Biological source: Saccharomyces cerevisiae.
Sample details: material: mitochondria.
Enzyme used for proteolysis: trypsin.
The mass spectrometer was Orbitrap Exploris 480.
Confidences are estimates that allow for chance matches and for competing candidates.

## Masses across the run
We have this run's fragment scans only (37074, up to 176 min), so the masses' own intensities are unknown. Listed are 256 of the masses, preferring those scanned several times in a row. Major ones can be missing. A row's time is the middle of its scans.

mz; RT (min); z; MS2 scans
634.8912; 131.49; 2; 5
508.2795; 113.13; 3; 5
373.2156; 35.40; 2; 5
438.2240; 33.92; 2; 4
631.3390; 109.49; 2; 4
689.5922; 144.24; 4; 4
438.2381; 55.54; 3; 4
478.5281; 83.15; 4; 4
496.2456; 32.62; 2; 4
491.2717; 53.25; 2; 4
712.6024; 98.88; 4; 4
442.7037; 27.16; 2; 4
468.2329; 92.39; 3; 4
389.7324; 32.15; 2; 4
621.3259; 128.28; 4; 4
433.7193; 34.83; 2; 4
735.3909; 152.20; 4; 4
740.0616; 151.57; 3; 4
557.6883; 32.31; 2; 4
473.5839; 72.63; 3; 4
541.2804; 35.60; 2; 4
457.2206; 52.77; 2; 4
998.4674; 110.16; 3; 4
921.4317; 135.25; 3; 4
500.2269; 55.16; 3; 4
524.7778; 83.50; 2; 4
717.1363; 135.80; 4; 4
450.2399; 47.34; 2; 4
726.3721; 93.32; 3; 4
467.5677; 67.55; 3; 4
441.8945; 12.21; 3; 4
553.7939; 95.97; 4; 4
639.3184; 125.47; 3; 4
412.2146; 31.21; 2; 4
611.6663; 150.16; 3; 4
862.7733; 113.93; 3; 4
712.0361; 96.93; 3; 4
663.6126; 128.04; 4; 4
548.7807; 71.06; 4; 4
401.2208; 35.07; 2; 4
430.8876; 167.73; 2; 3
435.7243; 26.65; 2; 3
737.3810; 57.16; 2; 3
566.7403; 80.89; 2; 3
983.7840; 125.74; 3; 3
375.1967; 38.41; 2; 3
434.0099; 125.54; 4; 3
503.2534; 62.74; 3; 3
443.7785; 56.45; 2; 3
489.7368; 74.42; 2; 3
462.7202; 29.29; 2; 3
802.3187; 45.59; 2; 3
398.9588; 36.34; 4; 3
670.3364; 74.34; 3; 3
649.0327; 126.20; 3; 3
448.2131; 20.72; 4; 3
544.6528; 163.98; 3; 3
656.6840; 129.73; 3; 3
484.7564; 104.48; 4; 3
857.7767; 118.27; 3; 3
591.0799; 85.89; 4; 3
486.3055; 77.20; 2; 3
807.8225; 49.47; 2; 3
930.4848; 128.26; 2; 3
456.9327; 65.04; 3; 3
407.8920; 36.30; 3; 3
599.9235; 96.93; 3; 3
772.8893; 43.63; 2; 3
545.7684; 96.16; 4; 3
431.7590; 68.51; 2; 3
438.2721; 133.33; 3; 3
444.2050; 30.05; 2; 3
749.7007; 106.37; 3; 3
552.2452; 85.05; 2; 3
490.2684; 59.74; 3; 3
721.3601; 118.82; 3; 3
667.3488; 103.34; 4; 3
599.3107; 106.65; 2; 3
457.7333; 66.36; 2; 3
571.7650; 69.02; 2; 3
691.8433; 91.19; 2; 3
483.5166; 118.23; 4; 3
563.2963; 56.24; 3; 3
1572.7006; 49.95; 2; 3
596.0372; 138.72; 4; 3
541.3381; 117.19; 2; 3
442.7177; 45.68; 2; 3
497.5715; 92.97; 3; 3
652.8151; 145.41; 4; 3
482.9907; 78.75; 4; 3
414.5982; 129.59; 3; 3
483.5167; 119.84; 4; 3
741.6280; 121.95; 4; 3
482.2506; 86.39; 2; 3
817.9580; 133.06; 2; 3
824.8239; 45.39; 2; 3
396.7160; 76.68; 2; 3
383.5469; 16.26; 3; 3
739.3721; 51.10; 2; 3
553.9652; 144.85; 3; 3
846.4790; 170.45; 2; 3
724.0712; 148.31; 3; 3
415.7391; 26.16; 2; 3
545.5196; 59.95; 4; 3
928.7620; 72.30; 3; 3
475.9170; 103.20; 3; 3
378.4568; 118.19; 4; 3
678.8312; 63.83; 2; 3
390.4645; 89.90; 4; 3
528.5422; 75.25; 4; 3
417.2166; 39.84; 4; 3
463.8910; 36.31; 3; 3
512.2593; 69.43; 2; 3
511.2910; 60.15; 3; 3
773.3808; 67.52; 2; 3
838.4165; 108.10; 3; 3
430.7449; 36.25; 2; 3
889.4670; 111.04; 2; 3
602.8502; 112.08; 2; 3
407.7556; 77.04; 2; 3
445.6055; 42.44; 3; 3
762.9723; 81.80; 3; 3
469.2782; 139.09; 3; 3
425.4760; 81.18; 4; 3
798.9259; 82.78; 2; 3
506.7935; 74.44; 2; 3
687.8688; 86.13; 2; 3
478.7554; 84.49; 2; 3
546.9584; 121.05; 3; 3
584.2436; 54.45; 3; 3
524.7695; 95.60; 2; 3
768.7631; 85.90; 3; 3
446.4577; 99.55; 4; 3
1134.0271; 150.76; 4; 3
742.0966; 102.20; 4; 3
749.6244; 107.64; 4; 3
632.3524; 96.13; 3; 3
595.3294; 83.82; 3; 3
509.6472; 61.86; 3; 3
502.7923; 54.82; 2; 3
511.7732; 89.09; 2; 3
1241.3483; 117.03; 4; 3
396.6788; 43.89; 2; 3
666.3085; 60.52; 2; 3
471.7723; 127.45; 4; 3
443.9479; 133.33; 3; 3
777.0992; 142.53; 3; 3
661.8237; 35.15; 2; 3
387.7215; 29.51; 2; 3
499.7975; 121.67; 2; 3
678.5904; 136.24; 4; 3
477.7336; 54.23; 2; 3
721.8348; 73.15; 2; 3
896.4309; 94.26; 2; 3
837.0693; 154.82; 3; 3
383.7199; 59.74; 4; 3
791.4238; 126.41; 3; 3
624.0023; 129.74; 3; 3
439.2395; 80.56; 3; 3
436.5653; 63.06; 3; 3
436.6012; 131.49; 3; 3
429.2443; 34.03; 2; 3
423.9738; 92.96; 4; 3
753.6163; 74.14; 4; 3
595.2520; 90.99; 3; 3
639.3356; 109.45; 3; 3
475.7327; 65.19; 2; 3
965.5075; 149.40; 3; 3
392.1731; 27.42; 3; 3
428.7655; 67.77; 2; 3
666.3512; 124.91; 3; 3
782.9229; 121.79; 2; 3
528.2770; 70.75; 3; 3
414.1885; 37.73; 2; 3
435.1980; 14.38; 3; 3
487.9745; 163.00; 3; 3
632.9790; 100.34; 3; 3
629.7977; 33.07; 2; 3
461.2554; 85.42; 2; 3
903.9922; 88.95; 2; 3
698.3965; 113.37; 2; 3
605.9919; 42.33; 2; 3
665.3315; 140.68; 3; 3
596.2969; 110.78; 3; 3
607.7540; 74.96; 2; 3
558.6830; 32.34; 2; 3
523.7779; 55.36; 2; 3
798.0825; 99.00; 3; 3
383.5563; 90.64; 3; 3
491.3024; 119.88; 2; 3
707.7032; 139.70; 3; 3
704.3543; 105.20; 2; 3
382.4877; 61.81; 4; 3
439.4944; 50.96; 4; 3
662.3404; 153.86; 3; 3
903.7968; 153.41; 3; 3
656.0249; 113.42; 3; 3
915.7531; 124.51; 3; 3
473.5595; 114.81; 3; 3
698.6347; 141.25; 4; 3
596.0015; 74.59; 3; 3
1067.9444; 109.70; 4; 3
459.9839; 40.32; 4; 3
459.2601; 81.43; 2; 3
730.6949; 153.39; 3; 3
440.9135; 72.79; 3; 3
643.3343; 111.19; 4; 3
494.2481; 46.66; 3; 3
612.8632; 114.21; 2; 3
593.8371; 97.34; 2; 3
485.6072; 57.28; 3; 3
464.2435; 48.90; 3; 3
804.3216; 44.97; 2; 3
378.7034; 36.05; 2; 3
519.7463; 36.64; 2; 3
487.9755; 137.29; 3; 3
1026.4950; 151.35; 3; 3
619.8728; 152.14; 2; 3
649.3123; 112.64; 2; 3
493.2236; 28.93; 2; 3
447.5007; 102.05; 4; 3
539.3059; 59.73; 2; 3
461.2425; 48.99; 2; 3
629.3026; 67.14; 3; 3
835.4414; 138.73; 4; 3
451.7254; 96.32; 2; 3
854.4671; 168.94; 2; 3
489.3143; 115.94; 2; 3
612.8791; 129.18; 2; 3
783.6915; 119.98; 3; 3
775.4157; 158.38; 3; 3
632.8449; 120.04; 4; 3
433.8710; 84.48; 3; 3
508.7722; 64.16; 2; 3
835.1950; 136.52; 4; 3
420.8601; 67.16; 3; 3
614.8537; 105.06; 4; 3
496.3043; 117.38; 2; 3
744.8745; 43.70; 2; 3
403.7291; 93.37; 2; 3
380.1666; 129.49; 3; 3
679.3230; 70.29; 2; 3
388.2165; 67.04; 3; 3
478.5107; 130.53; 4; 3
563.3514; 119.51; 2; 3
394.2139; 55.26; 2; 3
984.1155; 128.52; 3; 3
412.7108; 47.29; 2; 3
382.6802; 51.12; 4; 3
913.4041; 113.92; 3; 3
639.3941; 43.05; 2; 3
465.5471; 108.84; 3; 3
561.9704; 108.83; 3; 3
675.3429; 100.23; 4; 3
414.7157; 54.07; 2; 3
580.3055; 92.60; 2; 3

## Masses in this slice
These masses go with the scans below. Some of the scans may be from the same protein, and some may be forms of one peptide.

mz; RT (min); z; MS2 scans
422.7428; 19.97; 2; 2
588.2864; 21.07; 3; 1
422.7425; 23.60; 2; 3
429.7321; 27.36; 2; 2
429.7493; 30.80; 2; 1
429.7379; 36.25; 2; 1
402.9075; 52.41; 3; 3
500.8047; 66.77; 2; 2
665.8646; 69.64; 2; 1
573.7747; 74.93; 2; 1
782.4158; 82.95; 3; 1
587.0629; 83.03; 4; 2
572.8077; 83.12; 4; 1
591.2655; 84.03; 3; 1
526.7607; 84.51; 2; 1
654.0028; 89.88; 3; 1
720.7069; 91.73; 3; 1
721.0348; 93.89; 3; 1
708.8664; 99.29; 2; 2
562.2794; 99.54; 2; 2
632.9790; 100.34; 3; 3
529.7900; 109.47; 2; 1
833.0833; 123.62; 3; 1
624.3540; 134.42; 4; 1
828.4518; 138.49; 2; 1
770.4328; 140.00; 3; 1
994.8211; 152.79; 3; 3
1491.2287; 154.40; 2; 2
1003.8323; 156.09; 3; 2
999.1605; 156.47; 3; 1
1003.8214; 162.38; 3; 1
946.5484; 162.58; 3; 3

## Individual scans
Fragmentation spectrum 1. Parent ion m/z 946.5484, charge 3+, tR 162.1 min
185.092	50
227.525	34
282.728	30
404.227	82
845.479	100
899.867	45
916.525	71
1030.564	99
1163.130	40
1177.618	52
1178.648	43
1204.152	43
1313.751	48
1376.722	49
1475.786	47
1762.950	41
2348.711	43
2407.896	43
Identified fragments: internal-PS = 185.092, y3+ = 404.227, y7+ = 845.479, y8+ = 916.525, y9+ = 1030.564, y10+ = 1177.618, y12+ = 1376.722, y13+ = 1475.786
Interpretation: VLPSIVNEVLKAVVAQFNASQLITQR, probability 90%
From: Prohibitin-2 (PHB2, P50085)

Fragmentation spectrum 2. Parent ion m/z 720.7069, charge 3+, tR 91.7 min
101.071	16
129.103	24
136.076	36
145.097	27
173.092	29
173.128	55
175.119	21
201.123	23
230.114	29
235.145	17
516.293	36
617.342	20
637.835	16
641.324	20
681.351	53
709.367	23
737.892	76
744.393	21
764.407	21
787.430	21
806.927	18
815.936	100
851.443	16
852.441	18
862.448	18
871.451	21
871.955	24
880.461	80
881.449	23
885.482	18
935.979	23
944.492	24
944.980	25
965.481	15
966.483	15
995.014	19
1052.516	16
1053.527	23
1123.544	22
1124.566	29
Identified fragments: immonium Q = 101.071, a2+ = 173.128, y1+ = 175.119, b2+ = 201.123, b5-H2O++ = 235.145, y4+ = 516.293, y5+ = 617.342, b7+ = 744.393, y6+ = 764.407, y7+ = 851.443, b17-H2O++ = 862.448, b17++ = 871.451, b17++ M+1 = 871.955, b18-H2O++ = 935.979, b18++ = 944.980, y8+ = 965.481, y8+ M+1 = 966.483, y9+ = 1052.516, y10+ = 1123.544
Interpretation: TVSKAQEPPVASNSFTPFPR, probability 99%
From: Dihydrolipoyllysine-residue succinyltransferase component of 2-oxoglutarate dehydrogenase complex, mitochondrial (KGD2, P19262)

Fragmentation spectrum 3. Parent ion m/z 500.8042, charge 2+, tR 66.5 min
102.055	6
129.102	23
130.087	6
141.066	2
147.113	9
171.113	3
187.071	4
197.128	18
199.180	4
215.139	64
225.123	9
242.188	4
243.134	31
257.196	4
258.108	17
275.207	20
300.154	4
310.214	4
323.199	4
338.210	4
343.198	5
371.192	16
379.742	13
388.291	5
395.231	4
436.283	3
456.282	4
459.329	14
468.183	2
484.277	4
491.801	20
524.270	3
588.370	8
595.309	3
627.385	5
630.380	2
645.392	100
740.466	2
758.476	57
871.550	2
Identified fragments: a1+ = 102.055, y1-H2O+ = 129.102, y1-NH3+ = 130.087, y1+ = 147.113, internal-IG = 171.113, internal-GE = 187.071, a2+ = 215.139, b2-H2O+ = 225.123, internal-IK = 242.188, b2+ = 243.134, y2-H2O+ = 257.196, internal-GEA = 258.108, y2+ = 275.207, internal-IGE = 300.154, y6++ = 323.199, b3-H2O+ = 338.210, internal-IGEA = 371.192, y7++ = 379.742, y3+ = 388.291, b4-H2O+ = 395.231, y8++ = 436.283, y4+ = 459.329, prec-H2O++ = 491.801, b5-H2O+ = 524.270, y5+ = 588.370, b6-H2O+ = 595.309, y6-H2O+ = 627.385, y6+ = 645.392, y7-H2O+ = 740.466, y7+ = 758.476
Interpretation: ELIGEAIKK, probability 99%
From: Prohibitin-2 (PHB2, P50085)

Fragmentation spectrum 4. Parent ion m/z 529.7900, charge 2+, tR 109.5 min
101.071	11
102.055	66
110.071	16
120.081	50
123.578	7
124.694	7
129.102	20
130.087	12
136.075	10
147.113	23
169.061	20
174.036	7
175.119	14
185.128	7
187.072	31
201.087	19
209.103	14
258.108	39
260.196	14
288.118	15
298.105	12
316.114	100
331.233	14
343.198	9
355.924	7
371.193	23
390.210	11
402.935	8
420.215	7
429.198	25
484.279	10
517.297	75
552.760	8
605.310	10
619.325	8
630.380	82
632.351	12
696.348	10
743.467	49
Identified fragments: immonium E = 102.055, y1-H2O+ = 129.102, y1-NH3+ = 130.087, y1+ = 147.113, b2-H2O+ = 169.061, internal-AI = 185.128, b2+ = 187.072, internal-AE = 201.087, internal-GEA = 258.108, y2+ = 260.196, a3+ = 288.118, b3-H2O+ = 298.105, b3+ = 316.114, y3+ = 331.233, internal-IGEA = 371.193, b4+ = 429.198, y5+ = 517.297, y6+ = 630.380, y7+ = 743.467
Interpretation: (+27.99)-SAELIGEAIK, probability 85%
From: Prohibitin-2 (PHB2, P50085)

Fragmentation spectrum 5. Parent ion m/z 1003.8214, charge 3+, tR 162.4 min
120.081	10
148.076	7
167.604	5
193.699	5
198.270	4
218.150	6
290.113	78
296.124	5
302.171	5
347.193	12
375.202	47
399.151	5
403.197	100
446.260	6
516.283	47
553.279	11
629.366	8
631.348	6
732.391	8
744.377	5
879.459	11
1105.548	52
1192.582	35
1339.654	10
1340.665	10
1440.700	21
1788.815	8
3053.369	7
Identified fragments: immonium F = 120.081, a1+ = 148.076, y2+ = 218.150, b2+ = 290.113, internal-SIT = 302.171, y3+ = 347.193, a3+ = 375.202, b3+ = 403.197, y4+ = 446.260, b4+ = 516.283, y10++ = 553.279, b5+ = 629.366, y6+ = 631.348, y7+ = 732.391, y8+ = 879.459, y10+ = 1105.548, y11+ = 1192.582, y12+ = 1339.654, y12+ M+1 = 1340.665, y13+ = 1440.700
Interpretation: (+27.99)-FNILLDDVSITYM(+15.99)TFSPEFTNAVEAK, probability 90%
From: Prohibitin-2 (PHB2, P50085)

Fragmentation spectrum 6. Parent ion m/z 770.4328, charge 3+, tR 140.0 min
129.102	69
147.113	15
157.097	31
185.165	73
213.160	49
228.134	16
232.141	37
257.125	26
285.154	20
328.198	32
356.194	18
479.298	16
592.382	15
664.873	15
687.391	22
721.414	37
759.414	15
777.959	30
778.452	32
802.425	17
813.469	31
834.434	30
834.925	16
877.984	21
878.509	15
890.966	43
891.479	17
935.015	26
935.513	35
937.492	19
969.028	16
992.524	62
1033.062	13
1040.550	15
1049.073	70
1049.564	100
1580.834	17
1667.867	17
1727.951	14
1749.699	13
Identified fragments: a2+ = 185.165, b2+ = 213.160, internal-LN = 228.134, y2+ = 232.141, y12++ = 664.873, y6+ = 687.391, y13++ = 721.414, y14++ = 777.959, y7+ = 802.425, y15++ = 813.469, y16++ = 877.984, y17++ = 935.015, y17++ M+1 = 935.513, y18++ = 992.524, y19-NH3++ = 1040.550, y19++ = 1049.073
Interpretation: VILDNEALLLNTVVDARIDGR, probability 99%
From: Prohibitin-2 (PHB2, P50085)

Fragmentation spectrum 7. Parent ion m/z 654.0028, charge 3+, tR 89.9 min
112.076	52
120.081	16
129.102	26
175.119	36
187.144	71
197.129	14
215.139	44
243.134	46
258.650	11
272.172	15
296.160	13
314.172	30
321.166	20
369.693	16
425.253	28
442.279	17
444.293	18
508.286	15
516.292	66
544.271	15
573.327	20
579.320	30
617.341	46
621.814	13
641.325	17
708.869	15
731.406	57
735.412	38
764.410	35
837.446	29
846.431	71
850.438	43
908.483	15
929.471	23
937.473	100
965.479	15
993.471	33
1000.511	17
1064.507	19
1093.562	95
Compared with scan 2, the neutral mass is about 200.11 Da lighter. Recurring here: that scan's y1+, y4+, y5+, y6+ and y8+. Shifted by that mass: scan 2's b7+ to 544.271 (b5+ here).
Identified fragments: immonium F = 120.081, y1+ = 175.119, y4++ = 258.650, y2+ = 272.172, b6++ = 321.166, b7++ = 369.693, y4+ = 516.292, b5+ = 544.271, y5+ = 617.341, b6+ = 641.325, y13++ = 708.869, y6+ = 764.410, b8+ = 837.446, b9+ = 908.483, y8+ = 965.479
Interpretation: SKAQEPPVASNSFTPFPR, probability 99%
From: Dihydrolipoyllysine-residue succinyltransferase component of 2-oxoglutarate dehydrogenase complex, mitochondrial (KGD2, P19262)

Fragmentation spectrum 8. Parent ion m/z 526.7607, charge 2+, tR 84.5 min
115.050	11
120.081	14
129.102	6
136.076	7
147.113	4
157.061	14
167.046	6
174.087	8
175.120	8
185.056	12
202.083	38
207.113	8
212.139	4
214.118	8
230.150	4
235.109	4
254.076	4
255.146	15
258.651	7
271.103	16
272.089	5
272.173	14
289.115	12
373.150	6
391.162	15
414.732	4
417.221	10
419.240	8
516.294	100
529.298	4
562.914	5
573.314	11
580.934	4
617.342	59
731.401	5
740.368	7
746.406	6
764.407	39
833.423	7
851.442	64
Compared with scan 7, this peptide measures about 907.48 Da lighter. The peaks in common include that scan's y1+, y2+, y4+, y4++, y5+ and y6+.
Identified fragments: immonium F = 120.081, a2+ = 174.087, y1+ = 175.120, b2-NH3+ = 185.056, b2+ = 202.083, internal-SF-CO = 207.113, internal-SF = 235.109, y2-NH3+ = 255.146, y4++ = 258.651, b3-H2O+ = 271.103, b3-NH3+ = 272.089, y2+ = 272.173, b3+ = 289.115, y7-H2O++ = 417.221, y3+ = 419.240, y4+ = 516.294, y5+ = 617.342, y6-H2O+ = 746.406, y6+ = 764.407, y7+ = 851.442
Interpretation: SNSFTPFPR, probability 99%
From: Dihydrolipoyllysine-residue succinyltransferase component of 2-oxoglutarate dehydrogenase complex, mitochondrial (KGD2, P19262)

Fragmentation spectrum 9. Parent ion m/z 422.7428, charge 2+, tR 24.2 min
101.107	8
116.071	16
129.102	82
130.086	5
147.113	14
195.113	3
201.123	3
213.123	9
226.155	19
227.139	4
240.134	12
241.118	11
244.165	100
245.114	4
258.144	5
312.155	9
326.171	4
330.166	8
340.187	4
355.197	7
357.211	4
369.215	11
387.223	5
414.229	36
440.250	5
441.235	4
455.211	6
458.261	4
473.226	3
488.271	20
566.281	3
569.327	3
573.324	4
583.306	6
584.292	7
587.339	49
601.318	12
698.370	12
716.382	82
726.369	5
Identified fragments: a1+ = 101.107, y1-H2O+ = 129.102, y1-NH3+ = 130.086, y1+ = 147.113, internal-VT = 201.123, y2-H2O+ = 226.155, y2-NH3+ = 227.139, b2-H2O+ = 240.134, b2-NH3+ = 241.118, y2+ = 244.165, internal-TE(+14.02) = 245.114, b2+ = 258.144, internal-EVT-H2O = 312.155, internal-EVT = 330.166, b3-NH3+ = 340.187, b3+ = 357.211, y3-H2O+ = 369.215, y3+ = 387.223, prec-NH3++ = 414.229, b4-H2O+ = 440.250, b4-NH3+ = 441.235, b4+ = 458.261, internal-EVTE(+14.02) = 473.226, y4+ = 488.271, y5-H2O+ = 569.327, a5+ = 573.324, b5-H2O+ = 583.306, b5-NH3+ = 584.292, y5+ = 587.339, b5+ = 601.318, b6+ = 698.370, y6+ = 716.382
Interpretation: KEVTE(+14.02)PK, probability 90%
From: Dihydrolipoyllysine-residue succinyltransferase component of 2-oxoglutarate dehydrogenase complex, mitochondrial (KGD2, P19262)

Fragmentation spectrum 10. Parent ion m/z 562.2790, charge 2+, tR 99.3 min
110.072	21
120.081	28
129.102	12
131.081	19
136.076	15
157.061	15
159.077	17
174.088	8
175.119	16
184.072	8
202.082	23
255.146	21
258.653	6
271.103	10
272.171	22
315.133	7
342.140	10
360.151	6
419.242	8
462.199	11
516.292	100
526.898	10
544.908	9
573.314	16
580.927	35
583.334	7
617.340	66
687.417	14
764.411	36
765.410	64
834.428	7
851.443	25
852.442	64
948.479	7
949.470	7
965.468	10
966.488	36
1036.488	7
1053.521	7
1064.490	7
Compared with scan 8, the neutral mass is about 71.04 Da heavier. The peaks in common include that scan's y1+, y2+, y3+, y4+, y5+, y6+ and y7+. Moved by the same mass: that scan's b3+ to 360.151 (b4+ here).
Identified fragments: immonium F = 120.081, a2+ = 131.081, b2+ = 159.077, internal-SN-CO = 174.088, y1+ = 175.119, internal-SN-H2O = 184.072, internal-SN = 202.082, y2-NH3+ = 255.146, y2+ = 272.171, b4-H2O+ = 342.140, b4+ = 360.151, y3+ = 419.242, y4+ = 516.292, y5+ = 617.340, y6+ = 764.411, y7+ = 851.443, y8+ = 965.468
Interpretation: ASNSFTPFPR, probability 99%
From: Dihydrolipoyllysine-residue succinyltransferase component of 2-oxoglutarate dehydrogenase complex, mitochondrial (KGD2, P19262)

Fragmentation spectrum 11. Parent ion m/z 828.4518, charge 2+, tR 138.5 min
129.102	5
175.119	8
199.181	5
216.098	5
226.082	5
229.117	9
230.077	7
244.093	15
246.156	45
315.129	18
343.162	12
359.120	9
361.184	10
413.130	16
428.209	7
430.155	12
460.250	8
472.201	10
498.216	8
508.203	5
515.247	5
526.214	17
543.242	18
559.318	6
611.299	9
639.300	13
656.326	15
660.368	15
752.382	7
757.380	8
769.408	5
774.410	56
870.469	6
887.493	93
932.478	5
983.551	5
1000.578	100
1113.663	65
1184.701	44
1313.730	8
Identified fragments: y1+ = 175.119, internal-NT = 216.098, internal-NE-H2O = 226.082, b2+ = 229.117, internal-DN = 230.077, internal-NE = 244.093, y2+ = 246.156, internal-NEA = 315.129, b3+ = 343.162, internal-DNE = 359.120, y3+ = 361.184, internal-DNEA = 430.155, y4+ = 460.250, b4+ = 472.201, a5+ = 515.247, b5-NH3+ = 526.214, b5+ = 543.242, y5+ = 559.318, b6-NH3+ = 639.300, b6+ = 656.326, y6+ = 660.368, b7-NH3+ = 752.382, y7-NH3+ = 757.380, b7+ = 769.408, y7+ = 774.410, y8-NH3+ = 870.469, y8+ = 887.493, y9-NH3+ = 983.551, y9+ = 1000.578, y10+ = 1113.663, y11+ = 1184.701, y12+ = 1313.730
Interpretation: LDNEALLLNTVVDAR, probability 99%
From: Prohibitin-2 (PHB2, P50085)

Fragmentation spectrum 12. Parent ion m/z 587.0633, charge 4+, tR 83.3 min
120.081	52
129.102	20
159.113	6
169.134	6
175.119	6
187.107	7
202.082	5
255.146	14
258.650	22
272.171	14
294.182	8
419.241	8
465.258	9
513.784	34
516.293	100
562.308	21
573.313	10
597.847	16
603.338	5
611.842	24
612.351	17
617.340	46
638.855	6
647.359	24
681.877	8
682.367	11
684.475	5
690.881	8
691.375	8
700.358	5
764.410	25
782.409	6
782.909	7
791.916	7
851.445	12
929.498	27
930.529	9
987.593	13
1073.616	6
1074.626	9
Relative to scan 2, the neutral mass is about 185.13 Da heavier. Recurring here: scan 2's y1+, y4+, y5+, y6+ and y7+. Moved by the same mass: that scan's b7+ to 929.498 (b8+ here).
Identified fragments: immonium F = 120.081, internal-VS-CO = 159.113, y1+ = 175.119, internal-VS = 187.107, internal-SN = 202.082, y2-NH3+ = 255.146, y4++ = 258.650, y2+ = 272.171, internal-PPV = 294.182, y3+ = 419.241, b8++ = 465.258, b9++ = 513.784, y4+ = 516.293, b10++ = 562.308, b11-NH3++ = 603.338, b11++ = 611.842, y5+ = 617.340, b12-NH3++ = 638.855, b12++ = 647.359, b13-H2O++ = 681.877, b13-NH3++ = 682.367, b13++ = 690.881, y13-NH3++ = 700.358, y6+ = 764.410, b15-H2O++ = 782.409, b15-NH3++ = 782.909, y7+ = 851.445, b8+ = 929.498
Interpretation: KTVSK(+57.02)AQEPPVASNSFTPFPR, probability 60%; else KTVSKAQE(+57.02)PPVASNSFTPFPR, probability 5%
From: Dihydrolipoyllysine-residue succinyltransferase component of 2-oxoglutarate dehydrogenase complex, mitochondrial (KGD2, P19262), if the peptide is right

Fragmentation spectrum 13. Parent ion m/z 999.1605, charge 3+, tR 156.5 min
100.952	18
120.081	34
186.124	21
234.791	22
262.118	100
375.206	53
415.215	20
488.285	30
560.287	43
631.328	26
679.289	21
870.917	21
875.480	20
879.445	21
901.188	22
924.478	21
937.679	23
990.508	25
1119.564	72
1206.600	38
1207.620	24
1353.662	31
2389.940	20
Identified fragments: immonium F = 120.081, b2+ = 262.118, b3+ = 375.206, internal-DVSI = 415.215, b4+ = 488.285, y10++ = 560.287, y8+ = 879.445, y10+ = 1119.564, y11+ = 1206.600, y12+ = 1353.662
Interpretation: FNILLDDVSITYM(+15.99)TFSPE(+14.02)FTNAVEAK, probability 40%
From: Prohibitin-2 (PHB2, P50085), if the peptide is right

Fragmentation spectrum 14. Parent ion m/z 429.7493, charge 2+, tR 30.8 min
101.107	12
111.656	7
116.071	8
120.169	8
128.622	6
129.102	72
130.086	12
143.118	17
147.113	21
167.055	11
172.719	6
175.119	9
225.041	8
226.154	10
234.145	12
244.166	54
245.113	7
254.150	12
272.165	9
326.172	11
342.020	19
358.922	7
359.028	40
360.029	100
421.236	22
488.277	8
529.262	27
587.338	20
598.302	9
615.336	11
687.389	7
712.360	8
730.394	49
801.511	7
Relative to scan 9, this peptide measures about 14.01 Da heavier. Recurring here: scan 9's y1+, y2+, y4+ and y5+. Shifted by that mass: that scan's b2+ to 272.165, b5+ to 615.336, y6+ to 730.394.
Identified fragments: a1+ = 101.107, y1-H2O+ = 129.102, y1-NH3+ = 130.086, y1+ = 147.113, y2-H2O+ = 226.154, y2+ = 244.166, b2-H2O+ = 254.150, b2+ = 272.165, prec-NH3++ = 421.236, y4+ = 488.277, y5+ = 587.338, b5-NH3+ = 598.302, b5+ = 615.336, y6+ = 730.394
Interpretation: KE(+14.02)VTE(+14.02)PK, probability 90%
From: Dihydrolipoyllysine-residue succinyltransferase component of 2-oxoglutarate dehydrogenase complex, mitochondrial (KGD2, P19262)

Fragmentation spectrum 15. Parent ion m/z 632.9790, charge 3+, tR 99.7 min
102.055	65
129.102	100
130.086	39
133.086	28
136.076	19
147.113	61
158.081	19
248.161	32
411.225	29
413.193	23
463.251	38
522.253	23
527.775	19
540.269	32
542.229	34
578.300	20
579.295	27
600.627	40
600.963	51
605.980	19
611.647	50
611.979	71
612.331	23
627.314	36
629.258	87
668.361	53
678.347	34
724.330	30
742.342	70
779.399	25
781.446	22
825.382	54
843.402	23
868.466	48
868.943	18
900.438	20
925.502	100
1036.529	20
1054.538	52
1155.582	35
Identified fragments: immonium E = 102.055, y1-H2O+ = 129.102, y1-NH3+ = 130.086, immonium Y = 136.076, y1+ = 147.113, y2+ = 248.161, y3+ = 411.225, b4+ = 413.193, y8++ = 463.251, y4-H2O+ = 522.253, y9++ = 527.775, y4+ = 540.269, b5+ = 542.229, y10++ = 578.300, y16+++ = 600.627, y16+++ M+1 = 600.963, prec-CH4SO+++ = 611.647, prec-CH4SO+++ M+1 = 611.979, prec-NH3+++ = 627.314, b6+ = 629.258, y5+ = 668.361, y12++ = 678.347, b7-H2O+ = 724.330, b7+ = 742.342, b8-CH4SO+ = 779.399, y6+ = 781.446, b15++ = 825.382, b8+ = 843.402, y7+ = 868.466, y16++ = 900.438, y8+ = 925.502, y9-H2O+ = 1036.529, y9+ = 1054.538, y10+ = 1155.582
Interpretation: PPM(+15.99)AESLTEGSLKEYTK, probability 98%
From: Dihydrolipoyllysine-residue succinyltransferase component of 2-oxoglutarate dehydrogenase complex, mitochondrial (KGD2, P19262)

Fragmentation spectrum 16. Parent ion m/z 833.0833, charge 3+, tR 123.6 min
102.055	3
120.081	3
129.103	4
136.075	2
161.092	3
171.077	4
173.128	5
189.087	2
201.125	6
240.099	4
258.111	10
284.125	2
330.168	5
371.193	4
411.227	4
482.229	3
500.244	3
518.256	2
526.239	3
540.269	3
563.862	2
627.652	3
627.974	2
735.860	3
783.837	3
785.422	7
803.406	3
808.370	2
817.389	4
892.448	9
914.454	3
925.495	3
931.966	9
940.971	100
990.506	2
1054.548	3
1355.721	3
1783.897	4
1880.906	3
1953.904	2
Compared with scan 15, the neutral mass is about 600.31 Da heavier. Recurring here: scan 15's y3+, y4+, y8+ and y9+.
Identified fragments: immonium E = 102.055, y1-H2O+ = 129.103, immonium Y = 136.075, a2+ = 161.092, b2-H2O+ = 171.077, internal-SI-CO = 173.128, b2+ = 189.087, internal-SI = 201.125, b3-H2O+ = 258.111, internal-SIE = 330.168, b4-H2O+ = 371.193, y3+ = 411.227, b5-H2O+ = 500.244, b5+ = 518.256, internal-PPMAE = 526.239, y4+ = 540.269, y16++ = 892.448, y8+ = 925.495, y17-H2O++ = 931.966, y17++ = 940.971, y18++ = 990.506, y9+ = 1054.548, y12+ = 1355.721, y16+ = 1783.897, y17+ = 1880.906
Interpretation: STSIEVPPMAESLTEGSLKEYTK, probability 90%
From: Dihydrolipoyllysine-residue succinyltransferase component of 2-oxoglutarate dehydrogenase complex, mitochondrial (KGD2, P19262)

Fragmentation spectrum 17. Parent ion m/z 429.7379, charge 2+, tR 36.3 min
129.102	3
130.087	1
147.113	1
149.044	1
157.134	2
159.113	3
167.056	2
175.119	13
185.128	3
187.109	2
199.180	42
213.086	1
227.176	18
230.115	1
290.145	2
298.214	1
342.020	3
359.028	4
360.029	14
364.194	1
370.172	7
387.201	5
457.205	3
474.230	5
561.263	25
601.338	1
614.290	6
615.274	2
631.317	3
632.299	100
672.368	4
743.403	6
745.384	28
Identified fragments: internal-LA-CO = 157.134, y1+ = 175.119, internal-LA = 185.128, a2+ = 199.180, internal-PN(+0.98) = 213.086, b2+ = 227.176, y2+ = 290.145, b3+ = 298.214, y7-H2O++ = 364.194, y3-NH3+ = 370.172, y3+ = 387.201, y4-NH3+ = 457.205, y4+ = 474.230, y5+ = 561.263, y6-H2O+ = 614.290, y6-NH3+ = 615.274, y6+ = 632.299, y7+ = 745.384
Interpretation: ILASSPN(+0.98)R, probability 99%
From: Prohibitin-2 (PHB2, P50085)

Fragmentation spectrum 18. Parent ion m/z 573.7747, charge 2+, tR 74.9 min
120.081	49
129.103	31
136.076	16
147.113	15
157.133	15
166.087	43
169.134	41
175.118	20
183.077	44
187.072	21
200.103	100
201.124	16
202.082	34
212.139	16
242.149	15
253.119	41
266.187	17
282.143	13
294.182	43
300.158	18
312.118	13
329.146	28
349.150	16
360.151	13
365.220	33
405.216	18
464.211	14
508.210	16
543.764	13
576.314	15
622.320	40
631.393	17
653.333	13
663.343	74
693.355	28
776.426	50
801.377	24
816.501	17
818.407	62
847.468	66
Identified fragments: immonium F = 120.081, y1+ = 166.087, b2-NH3+ = 183.077, b2+ = 200.103, internal-SN = 202.082, y2+ = 253.119, internal-PPV = 294.182, b3-NH3+ = 312.118, b3+ = 329.146, y3-H2O+ = 349.150, internal-ASNS = 360.151, internal-PPVA = 365.220, b6+ = 622.320, b7+ = 693.355, y8-NH3+ = 801.377, y8+ = 818.407
Interpretation: AQEPPVASNSF, probability 99%
From: Dihydrolipoyllysine-residue succinyltransferase component of 2-oxoglutarate dehydrogenase complex, mitochondrial (KGD2, P19262)

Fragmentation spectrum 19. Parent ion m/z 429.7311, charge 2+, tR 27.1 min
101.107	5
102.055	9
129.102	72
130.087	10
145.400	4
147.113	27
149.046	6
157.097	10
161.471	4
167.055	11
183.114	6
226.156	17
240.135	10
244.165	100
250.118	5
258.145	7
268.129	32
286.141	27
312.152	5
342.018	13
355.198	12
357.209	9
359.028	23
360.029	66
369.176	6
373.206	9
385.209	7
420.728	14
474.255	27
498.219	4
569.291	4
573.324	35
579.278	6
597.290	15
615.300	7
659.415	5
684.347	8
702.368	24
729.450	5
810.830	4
Compared with scan 9, this peptide measures about 13.98 Da heavier. Shared peaks include that scan's y1+ and y2+. Shifted by that mass: that scan's b5+ to 615.300.
Identified fragments: immonium K = 101.107, immonium E = 102.055, a1+ = 129.102, y1-NH3+ = 130.087, y1+ = 147.113, b1+ = 157.097, y2-H2O+ = 226.156, y2+ = 244.165, a2+ = 258.145, b2-H2O+ = 268.129, b2+ = 286.141, y3-H2O+ = 355.198, a3+ = 357.209, y3+ = 373.206, b3+ = 385.209, prec-H2O++ = 420.728, y4+ = 474.255, y5+ = 573.324, b5-H2O+ = 597.290, b5+ = 615.300, y6+ = 702.368
Interpretation: (+27.99)-KEVTEPK, probability 90%
From: Dihydrolipoyllysine-residue succinyltransferase component of 2-oxoglutarate dehydrogenase complex, mitochondrial (KGD2, P19262)

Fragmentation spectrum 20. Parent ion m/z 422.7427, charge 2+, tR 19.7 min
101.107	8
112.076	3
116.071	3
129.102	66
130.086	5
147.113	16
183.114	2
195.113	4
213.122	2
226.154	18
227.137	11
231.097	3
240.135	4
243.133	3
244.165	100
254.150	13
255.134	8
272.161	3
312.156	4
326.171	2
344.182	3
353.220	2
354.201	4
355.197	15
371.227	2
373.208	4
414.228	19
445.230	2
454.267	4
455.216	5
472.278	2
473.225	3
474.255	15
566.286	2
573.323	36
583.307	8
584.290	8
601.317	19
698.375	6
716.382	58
The same precursor as scan 9, but 4 min earlier. A modification may sit on another residue here, which would move the fragments between the two sites. The peaks in common include scan 9's b5+, b6+, y1+, y2+ and y6+.
Identified fragments: a1+ = 101.107, y1-H2O+ = 129.102, y1-NH3+ = 130.086, y1+ = 147.113, y2-H2O+ = 226.154, y2-NH3+ = 227.137, internal-TE = 231.097, internal-E(+14.02)V = 243.133, y2+ = 244.165, b2-H2O+ = 254.150, b2-NH3+ = 255.134, b2+ = 272.161, internal-E(+14.02)VT-H2O = 326.171, internal-E(+14.02)VT = 344.182, b3-H2O+ = 353.220, b3-NH3+ = 354.201, y3-H2O+ = 355.197, b3+ = 371.227, y3+ = 373.208, prec-NH3++ = 414.228, b4-H2O+ = 454.267, b4+ = 472.278, internal-E(+14.02)VTE = 473.225, y4+ = 474.255, y5+ = 573.323, b5-H2O+ = 583.307, b5-NH3+ = 584.290, b5+ = 601.317, b6+ = 698.375, y6+ = 716.382
Interpretation: KE(+14.02)VTEPK, probability 90%
From: Dihydrolipoyllysine-residue succinyltransferase component of 2-oxoglutarate dehydrogenase complex, mitochondrial (KGD2, P19262)

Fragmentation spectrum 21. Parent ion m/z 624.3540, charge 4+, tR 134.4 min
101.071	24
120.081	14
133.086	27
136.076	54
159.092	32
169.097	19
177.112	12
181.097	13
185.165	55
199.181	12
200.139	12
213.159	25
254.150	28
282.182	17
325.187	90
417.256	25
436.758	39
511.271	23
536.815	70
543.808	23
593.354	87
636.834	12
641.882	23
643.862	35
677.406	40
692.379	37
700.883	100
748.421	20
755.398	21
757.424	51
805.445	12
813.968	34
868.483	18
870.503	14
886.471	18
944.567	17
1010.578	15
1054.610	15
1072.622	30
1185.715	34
Compared with scan 6, the neutral mass is about 185.11 Da heavier. Shared peaks include that scan's b2+. Shifted by that mass, divided by the ion's charge: scan 6's y2+ to 417.256 (y4+ here), y12++ to 757.424 (y14++ here), y13++ to 813.968 (y15++ here), y14++ to 870.503 (y16++ here).
Identified fragments: a2+ = 185.165, b2+ = 213.159, y4+ = 417.256, y8++ = 436.758, y10++ = 543.808, y12++ = 643.862, y13-NH3++ = 692.379, y13++ = 700.883, y14-H2O++ = 748.421, b7+ = 755.398, y14++ = 757.424, y15-NH3++ = 805.445, y15++ = 813.968, b8+ = 868.483, y16++ = 870.503
Interpretation: VILDNEALLLNTVVDARIDGRGK, probability 90%
From: Prohibitin-2 (PHB2, P50085)

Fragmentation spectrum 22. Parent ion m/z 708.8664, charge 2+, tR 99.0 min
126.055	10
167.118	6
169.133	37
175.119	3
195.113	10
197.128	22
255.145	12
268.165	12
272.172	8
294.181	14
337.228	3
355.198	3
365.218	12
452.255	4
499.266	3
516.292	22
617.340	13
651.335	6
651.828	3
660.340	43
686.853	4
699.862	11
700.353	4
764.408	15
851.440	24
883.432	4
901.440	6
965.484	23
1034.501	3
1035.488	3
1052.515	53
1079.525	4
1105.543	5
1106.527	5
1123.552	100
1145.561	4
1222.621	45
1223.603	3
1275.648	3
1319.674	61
Relative to scan 10, this peptide measures about 293.17 Da heavier. Recurring here: scan 10's y1+, y2+, y4+, y5+, y6+, y7+ and y8+.
Identified fragments: a2+ = 167.118, internal-PV-CO = 169.133, y1+ = 175.119, b2+ = 195.113, internal-PV = 197.128, y2-NH3+ = 255.145, internal-PVA = 268.165, y2+ = 272.172, b3+ = 294.181, internal-PVAS = 355.198, b4+ = 365.218, y4-NH3+ = 499.266, y4+ = 516.292, y5+ = 617.340, y12-H2O++ = 651.335, y12-NH3++ = 651.828, y12++ = 660.340, prec-H2O++ = 699.862, prec-NH3++ = 700.353, y6+ = 764.408, y7+ = 851.440, b9-H2O+ = 883.432, b9+ = 901.440, y8+ = 965.484, y9-H2O+ = 1034.501, y9-NH3+ = 1035.488, y9+ = 1052.515, y10-H2O+ = 1105.543, y10-NH3+ = 1106.527, y10+ = 1123.552, b11+ = 1145.561, y11+ = 1222.621, y12+ = 1319.674
Interpretation: PPVASNSFTPFPR, probability 99%
From: Dihydrolipoyllysine-residue succinyltransferase component of 2-oxoglutarate dehydrogenase complex, mitochondrial (KGD2, P19262)

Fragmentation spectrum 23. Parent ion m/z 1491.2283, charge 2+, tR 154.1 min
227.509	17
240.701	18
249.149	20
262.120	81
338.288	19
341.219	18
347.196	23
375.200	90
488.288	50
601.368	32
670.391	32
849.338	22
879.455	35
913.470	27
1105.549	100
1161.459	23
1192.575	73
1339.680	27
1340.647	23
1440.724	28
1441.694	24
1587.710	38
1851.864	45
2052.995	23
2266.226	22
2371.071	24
Relative to scan 5, the neutral mass is about 28.00 Da lighter. Recurring here: scan 5's y3+, y8+, y10+, y11+ and y13+. Shifted by that mass: that scan's b2+ to 262.120, b3+ to 375.200, b4+ to 488.288, b5+ to 601.368.
Identified fragments: b2+ = 262.120, internal-NIL = 341.219, y3+ = 347.196, b3+ = 375.200, b4+ = 488.288, b5+ = 601.368, y8+ = 879.455, b8-NH3+ = 913.470, y10+ = 1105.549, y11+ = 1192.575, y13+ = 1440.724, y14+ = 1587.710, y16+ = 1851.864
Interpretation: FNILLDDVSITYM(+15.99)TFSPEFTNAVEAK, probability 90%
From: Prohibitin-2 (PHB2, P50085)

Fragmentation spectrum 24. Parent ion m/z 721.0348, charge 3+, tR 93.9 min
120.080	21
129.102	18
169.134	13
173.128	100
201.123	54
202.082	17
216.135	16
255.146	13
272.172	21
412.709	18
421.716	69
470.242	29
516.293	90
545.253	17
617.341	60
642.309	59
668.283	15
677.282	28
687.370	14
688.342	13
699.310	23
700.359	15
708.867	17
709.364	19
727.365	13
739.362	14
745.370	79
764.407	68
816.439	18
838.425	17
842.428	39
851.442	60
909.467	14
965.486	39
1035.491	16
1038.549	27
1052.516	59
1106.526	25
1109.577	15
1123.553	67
Relative to scan 2, the neutral mass is about 0.98 Da heavier. The peaks in common include that scan's b2+, y4+, y5+, y6+, y7+, y8+, y9+ and y10+. Moved by the same mass: that scan's b7+ to 745.370.
Identified fragments: immonium F = 120.080, a2+ = 173.128, b2+ = 201.123, internal-SN = 202.082, internal-SK = 216.135, y2-NH3+ = 255.146, y2+ = 272.172, b8-H2O++ = 412.709, b8++ = 421.716, b9++ = 470.242, y4+ = 516.293, y5+ = 617.341, y13-NH3++ = 700.359, y13++ = 708.867, y13++ M+1 = 709.364, b7-H2O+ = 727.365, b7+ = 745.370, y6+ = 764.407, b8+ = 842.428, y7+ = 851.442, y8+ = 965.486, y9-NH3+ = 1035.491, b10+ = 1038.549, y9+ = 1052.516, y10-NH3+ = 1106.526, b11+ = 1109.577, y10+ = 1123.553
Interpretation: TVSKAQ(+0.98)EPPVASNSFTPFPR, probability 95%
From: Dihydrolipoyllysine-residue succinyltransferase component of 2-oxoglutarate dehydrogenase complex, mitochondrial (KGD2, P19262)

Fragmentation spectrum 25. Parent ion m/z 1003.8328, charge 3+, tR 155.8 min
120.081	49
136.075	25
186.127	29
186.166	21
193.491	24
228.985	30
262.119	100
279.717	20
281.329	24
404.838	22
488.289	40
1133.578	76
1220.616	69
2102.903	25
Identified fragments: immonium F = 120.081, immonium Y = 136.075, b2+ = 262.119, b4+ = 488.289, y10+ = 1133.578, y11+ = 1220.616
Interpretation: FNILLDDVSITYM(+15.99)TFSPE(+14.02)FTNAVE(+14.02)AK, probability 35%
From: Prohibitin-2 (PHB2, P50085), if the peptide is right

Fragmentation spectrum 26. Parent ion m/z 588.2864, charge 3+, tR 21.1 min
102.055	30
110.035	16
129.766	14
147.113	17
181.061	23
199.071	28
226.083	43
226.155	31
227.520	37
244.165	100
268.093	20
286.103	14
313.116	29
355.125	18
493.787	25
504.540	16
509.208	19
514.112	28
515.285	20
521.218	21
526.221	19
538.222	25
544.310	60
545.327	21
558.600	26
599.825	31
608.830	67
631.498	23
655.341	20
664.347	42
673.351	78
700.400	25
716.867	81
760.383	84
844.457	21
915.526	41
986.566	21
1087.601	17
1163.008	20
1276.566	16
Identified fragments: a1+ = 102.055, y1+ = 147.113, b2-H2O+ = 226.083, y2-H2O+ = 226.155, y2+ = 244.165, b3-H2O+ = 313.116, y9++ = 493.787, y5+ = 515.285, y10++ = 544.310, y11-H2O++ = 599.825, y11++ = 608.830, y12-H2O++ = 664.347, y12++ = 673.351, y6+ = 700.400, y13++ = 716.867, y14++ = 760.383, y8+ = 915.526, y9+ = 986.566, y10+ = 1087.601
Interpretation: ENSSEETASKK(+57.02)EAAPK, probability 85%
From: Dihydrolipoyllysine-residue succinyltransferase component of 2-oxoglutarate dehydrogenase complex, mitochondrial (KGD2, P19262)

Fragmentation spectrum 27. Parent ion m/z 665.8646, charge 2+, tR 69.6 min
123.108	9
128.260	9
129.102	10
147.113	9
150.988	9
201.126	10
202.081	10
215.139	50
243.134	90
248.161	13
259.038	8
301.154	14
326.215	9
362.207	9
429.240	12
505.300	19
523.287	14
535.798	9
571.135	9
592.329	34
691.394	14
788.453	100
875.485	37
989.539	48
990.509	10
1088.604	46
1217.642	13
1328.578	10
Identified fragments: y1-H2O+ = 129.102, y1+ = 147.113, internal-TV = 201.126, internal-NS = 202.081, a2+ = 215.139, b2+ = 243.134, y2+ = 248.161, y9-H2O++ = 429.240, y5+ = 505.300, y11-H2O++ = 535.798, y6+ = 592.329, y7+ = 691.394, y8+ = 788.453, y9+ = 875.485, y10+ = 989.539, y11+ = 1088.604, y12+ = 1217.642
Interpretation: IEVNSPVSGTVTK, probability 99%
From: Dihydrolipoyllysine-residue succinyltransferase component of 2-oxoglutarate dehydrogenase complex, mitochondrial (KGD2, P19262)

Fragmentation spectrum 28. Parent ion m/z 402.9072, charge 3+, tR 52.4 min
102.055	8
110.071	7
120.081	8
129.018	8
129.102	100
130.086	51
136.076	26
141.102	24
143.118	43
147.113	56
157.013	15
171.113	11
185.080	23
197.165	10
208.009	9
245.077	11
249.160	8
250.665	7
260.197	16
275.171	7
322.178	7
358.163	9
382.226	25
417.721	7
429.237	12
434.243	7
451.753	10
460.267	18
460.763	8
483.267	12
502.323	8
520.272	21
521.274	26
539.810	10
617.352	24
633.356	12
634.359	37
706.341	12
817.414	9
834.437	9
Identified fragments: immonium E = 102.055, y1-H2O+ = 129.102, y1-NH3+ = 130.086, immonium Y = 136.076, y1+ = 147.113, y2+ = 260.197, internal-DEI = 358.163, b6++ = 417.721, y7++ = 483.267, y4+ = 502.323, y8++ = 539.810, y5+ = 617.352, b6-NH3+ = 817.414, b6+ = 834.437
Interpretation: KLYK(+57.02)DEIIK, probability 75%
From: Dihydrolipoyllysine-residue succinyltransferase component of 2-oxoglutarate dehydrogenase complex, mitochondrial (KGD2, P19262), if the peptide is right

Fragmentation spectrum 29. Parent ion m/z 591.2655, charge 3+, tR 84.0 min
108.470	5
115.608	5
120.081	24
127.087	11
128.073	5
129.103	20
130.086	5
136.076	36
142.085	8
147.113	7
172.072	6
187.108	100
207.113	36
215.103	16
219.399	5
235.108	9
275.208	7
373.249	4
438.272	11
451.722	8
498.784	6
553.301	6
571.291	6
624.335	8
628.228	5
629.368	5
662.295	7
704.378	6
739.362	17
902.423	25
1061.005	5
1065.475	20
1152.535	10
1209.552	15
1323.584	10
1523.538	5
Identified fragments: immonium F = 120.081, y1-H2O+ = 129.103, y1-NH3+ = 130.086, immonium Y = 136.076, y1+ = 147.113, internal-NG = 172.072, a2+ = 187.108, internal-SF-CO = 207.113, b2+ = 215.103, internal-SF = 235.108, y2+ = 275.208, y3+ = 438.272, y7++ = 451.722, y4+ = 553.301, y5+ = 624.335, y11++ = 662.295, y6+ = 739.362, y7+ = 902.423, y8+ = 1065.475, y9+ = 1152.535, y10+ = 1209.552, y11+ = 1323.584
Interpretation: DVSFNGSYYDADYKK, probability 99%
From: Large ribosomal subunit protein uL24m (MRPL40, P36534)

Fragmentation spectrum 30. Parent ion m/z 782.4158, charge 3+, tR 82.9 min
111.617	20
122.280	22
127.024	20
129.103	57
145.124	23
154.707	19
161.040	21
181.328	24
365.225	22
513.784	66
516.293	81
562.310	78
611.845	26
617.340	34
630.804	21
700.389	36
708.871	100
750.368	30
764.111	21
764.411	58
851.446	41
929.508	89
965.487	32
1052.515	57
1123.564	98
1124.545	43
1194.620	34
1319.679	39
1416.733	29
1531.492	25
Compared with scan 2, the neutral mass is about 185.13 Da heavier. Shared peaks include that scan's y4+, y5+, y6+, y7+, y8+, y9+ and y10+. Shifted by that mass: that scan's b7+ to 929.508 (b8+ here).
Identified fragments: b9++ = 513.784, y4+ = 516.293, b10++ = 562.310, b11++ = 611.845, y5+ = 617.340, y13++ = 708.871, y6+ = 764.411, y7+ = 851.446, b8+ = 929.508, y8+ = 965.487, y9+ = 1052.515, y10+ = 1123.564, y12+ = 1319.679, y13+ = 1416.733
Interpretation: KTVSK(+57.02)AQEPPVASNSFTPFPR, probability 55%; else KTVSKAQE(+57.02)PPVASNSFTPFPR, probability 5%
From: Dihydrolipoyllysine-residue succinyltransferase component of 2-oxoglutarate dehydrogenase complex, mitochondrial (KGD2, P19262), if the peptide is right

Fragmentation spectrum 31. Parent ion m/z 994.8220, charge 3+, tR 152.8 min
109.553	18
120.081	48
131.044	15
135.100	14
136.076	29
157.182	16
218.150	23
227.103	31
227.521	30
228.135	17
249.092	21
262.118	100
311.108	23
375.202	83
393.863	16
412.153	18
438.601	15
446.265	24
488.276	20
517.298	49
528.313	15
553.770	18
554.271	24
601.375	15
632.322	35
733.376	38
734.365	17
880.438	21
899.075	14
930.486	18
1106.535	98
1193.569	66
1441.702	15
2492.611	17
Against scan 23, this peptide measures about 1.00 Da heavier. The peaks in common include that scan's b2+, b3+ and b5+. Moved by the same mass: scan 23's y8+ to 880.438, y10+ to 1106.535, y11+ to 1193.569, y13+ to 1441.702.
Identified fragments: immonium F = 120.081, immonium Y = 136.076, y2+ = 218.150, internal-PE = 227.103, internal-NI = 228.135, internal-M(+15.99)T = 249.092, b2+ = 262.118, internal-YM(+15.99) = 311.108, b3+ = 375.202, internal-TYM(+15.99) = 412.153, y4+ = 446.265, y5+ = 517.298, y10++ = 553.770, y10++ M+1 = 554.271, b5+ = 601.375, y6+ = 632.322, y7+ = 733.376, y8+ = 880.438, b8+ = 930.486, y10+ = 1106.535, y11+ = 1193.569, y13+ = 1441.702
Interpretation: FNILLDDVSITYM(+15.99)TFSPEFTN(+0.98)AVEAK, probability 90%
From: Prohibitin-2 (PHB2, P50085)

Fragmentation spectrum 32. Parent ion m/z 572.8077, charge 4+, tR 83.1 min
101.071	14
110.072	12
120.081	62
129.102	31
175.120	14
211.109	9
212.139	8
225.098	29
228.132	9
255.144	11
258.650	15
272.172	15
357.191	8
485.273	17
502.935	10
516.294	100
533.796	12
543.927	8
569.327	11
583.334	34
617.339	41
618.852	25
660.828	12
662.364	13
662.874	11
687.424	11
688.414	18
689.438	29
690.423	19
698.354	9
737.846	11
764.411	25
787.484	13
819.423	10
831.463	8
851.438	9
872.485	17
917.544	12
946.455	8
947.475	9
Compared with scan 2, the neutral mass is about 128.10 Da heavier. Shared peaks include that scan's y1+, y4+, y5+, y6+ and y7+. Moved by the same mass: scan 2's b7+ to 872.485 (b8+ here).
Identified fragments: immonium Q = 101.071, immonium F = 120.081, y1+ = 175.120, b2-H2O+ = 212.139, y2-NH3+ = 255.144, y4++ = 258.650, y2+ = 272.172, b9++ = 485.273, y4+ = 516.294, b10++ = 533.796, b11++ = 583.334, y5+ = 617.339, b12++ = 618.852, b13++ = 662.364, y6+ = 764.411, y7+ = 851.438, b8+ = 872.485, y8-H2O+ = 947.475
Interpretation: KTVSKAQEPPVASNSFTPFPR, probability 99%
From: Dihydrolipoyllysine-residue succinyltransferase component of 2-oxoglutarate dehydrogenase complex, mitochondrial (KGD2, P19262)

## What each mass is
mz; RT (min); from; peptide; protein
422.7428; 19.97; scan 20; KE(+14.02)VTEPK; KGD2
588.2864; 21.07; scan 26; ENSSEETASKK(+57.02)EAAPK; KGD2
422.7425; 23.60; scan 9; KEVTE(+14.02)PK; KGD2
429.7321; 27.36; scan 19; (+27.99)-KEVTEPK; KGD2
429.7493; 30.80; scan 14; KE(+14.02)VTE(+14.02)PK; KGD2
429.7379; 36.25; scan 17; ILASSPN(+0.98)R; PHB2
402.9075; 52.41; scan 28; KLYK(+57.02)DEIIK (uncertain); KGD2, if the peptide is right
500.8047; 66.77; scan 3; ELIGEAIKK; PHB2
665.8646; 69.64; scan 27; IEVNSPVSGTVTK; KGD2
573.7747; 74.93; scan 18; AQEPPVASNSF; KGD2
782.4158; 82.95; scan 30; KTVSK(+57.02)AQEPPVASNSFTPFPR (uncertain); KGD2, if the peptide is right
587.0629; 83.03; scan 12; KTVSK(+57.02)AQEPPVASNSFTPFPR (uncertain); KGD2, if the peptide is right
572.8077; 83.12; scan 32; KTVSKAQEPPVASNSFTPFPR; KGD2
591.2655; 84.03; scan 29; DVSFNGSYYDADYKK; MRPL40
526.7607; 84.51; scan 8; SNSFTPFPR; KGD2
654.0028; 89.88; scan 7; SKAQEPPVASNSFTPFPR; KGD2
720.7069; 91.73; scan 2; TVSKAQEPPVASNSFTPFPR; KGD2
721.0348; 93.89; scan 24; TVSKAQ(+0.98)EPPVASNSFTPFPR; KGD2
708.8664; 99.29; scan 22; PPVASNSFTPFPR; KGD2
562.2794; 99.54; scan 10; ASNSFTPFPR; KGD2
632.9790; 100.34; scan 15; PPM(+15.99)AESLTEGSLKEYTK; KGD2
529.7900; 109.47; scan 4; (+27.99)-SAELIGEAIK; PHB2
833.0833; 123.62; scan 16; STSIEVPPMAESLTEGSLKEYTK; KGD2
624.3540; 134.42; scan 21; VILDNEALLLNTVVDARIDGRGK; PHB2
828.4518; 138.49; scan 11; LDNEALLLNTVVDAR; PHB2
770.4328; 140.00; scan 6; VILDNEALLLNTVVDARIDGR; PHB2
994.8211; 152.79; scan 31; FNILLDDVSITYM(+15.99)TFSPEFTN(+0.98)AVEAK; PHB2
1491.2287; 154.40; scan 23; FNILLDDVSITYM(+15.99)TFSPEFTNAVEAK; PHB2
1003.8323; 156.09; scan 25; FNILLDDVSITYM(+15.99)TFSPE(+14.02)FTNAVE(+14.02)AK (only a guess); PHB2, if the peptide is right
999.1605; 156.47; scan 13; FNILLDDVSITYM(+15.99)TFSPE(+14.02)FTNAVEAK (only a guess); PHB2, if the peptide is right
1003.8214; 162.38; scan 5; (+27.99)-FNILLDDVSITYM(+15.99)TFSPEFTNAVEAK; PHB2
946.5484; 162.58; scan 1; VLPSIVNEVLKAVVAQFNASQLITQR; PHB2

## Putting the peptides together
- Scans 1, 3, 4, 5, 6, 11, 17, 21, 23 and 31: 8 peptides of Prohibitin-2 (PHB2, P50085). These scans cover residues 149-174, 192-217, 251-261 and 280-310 of its 310 residues. Scans 13 and 25 may belong here too.
- Scans 2, 7, 8, 9, 10, 14, 15, 16, 18, 19, 20, 22, 24, 26, 27 and 32: 12 peptides of Dihydrolipoyllysine-residue succinyltransferase component of 2-oxoglutarate dehydrogenase complex, mitochondrial (KGD2, P19262). These scans cover residues 73-95, 117-129, 178-193, 200-206 and 213-233 of its 463 residues. Scans 12, 28 and 30 may belong here too.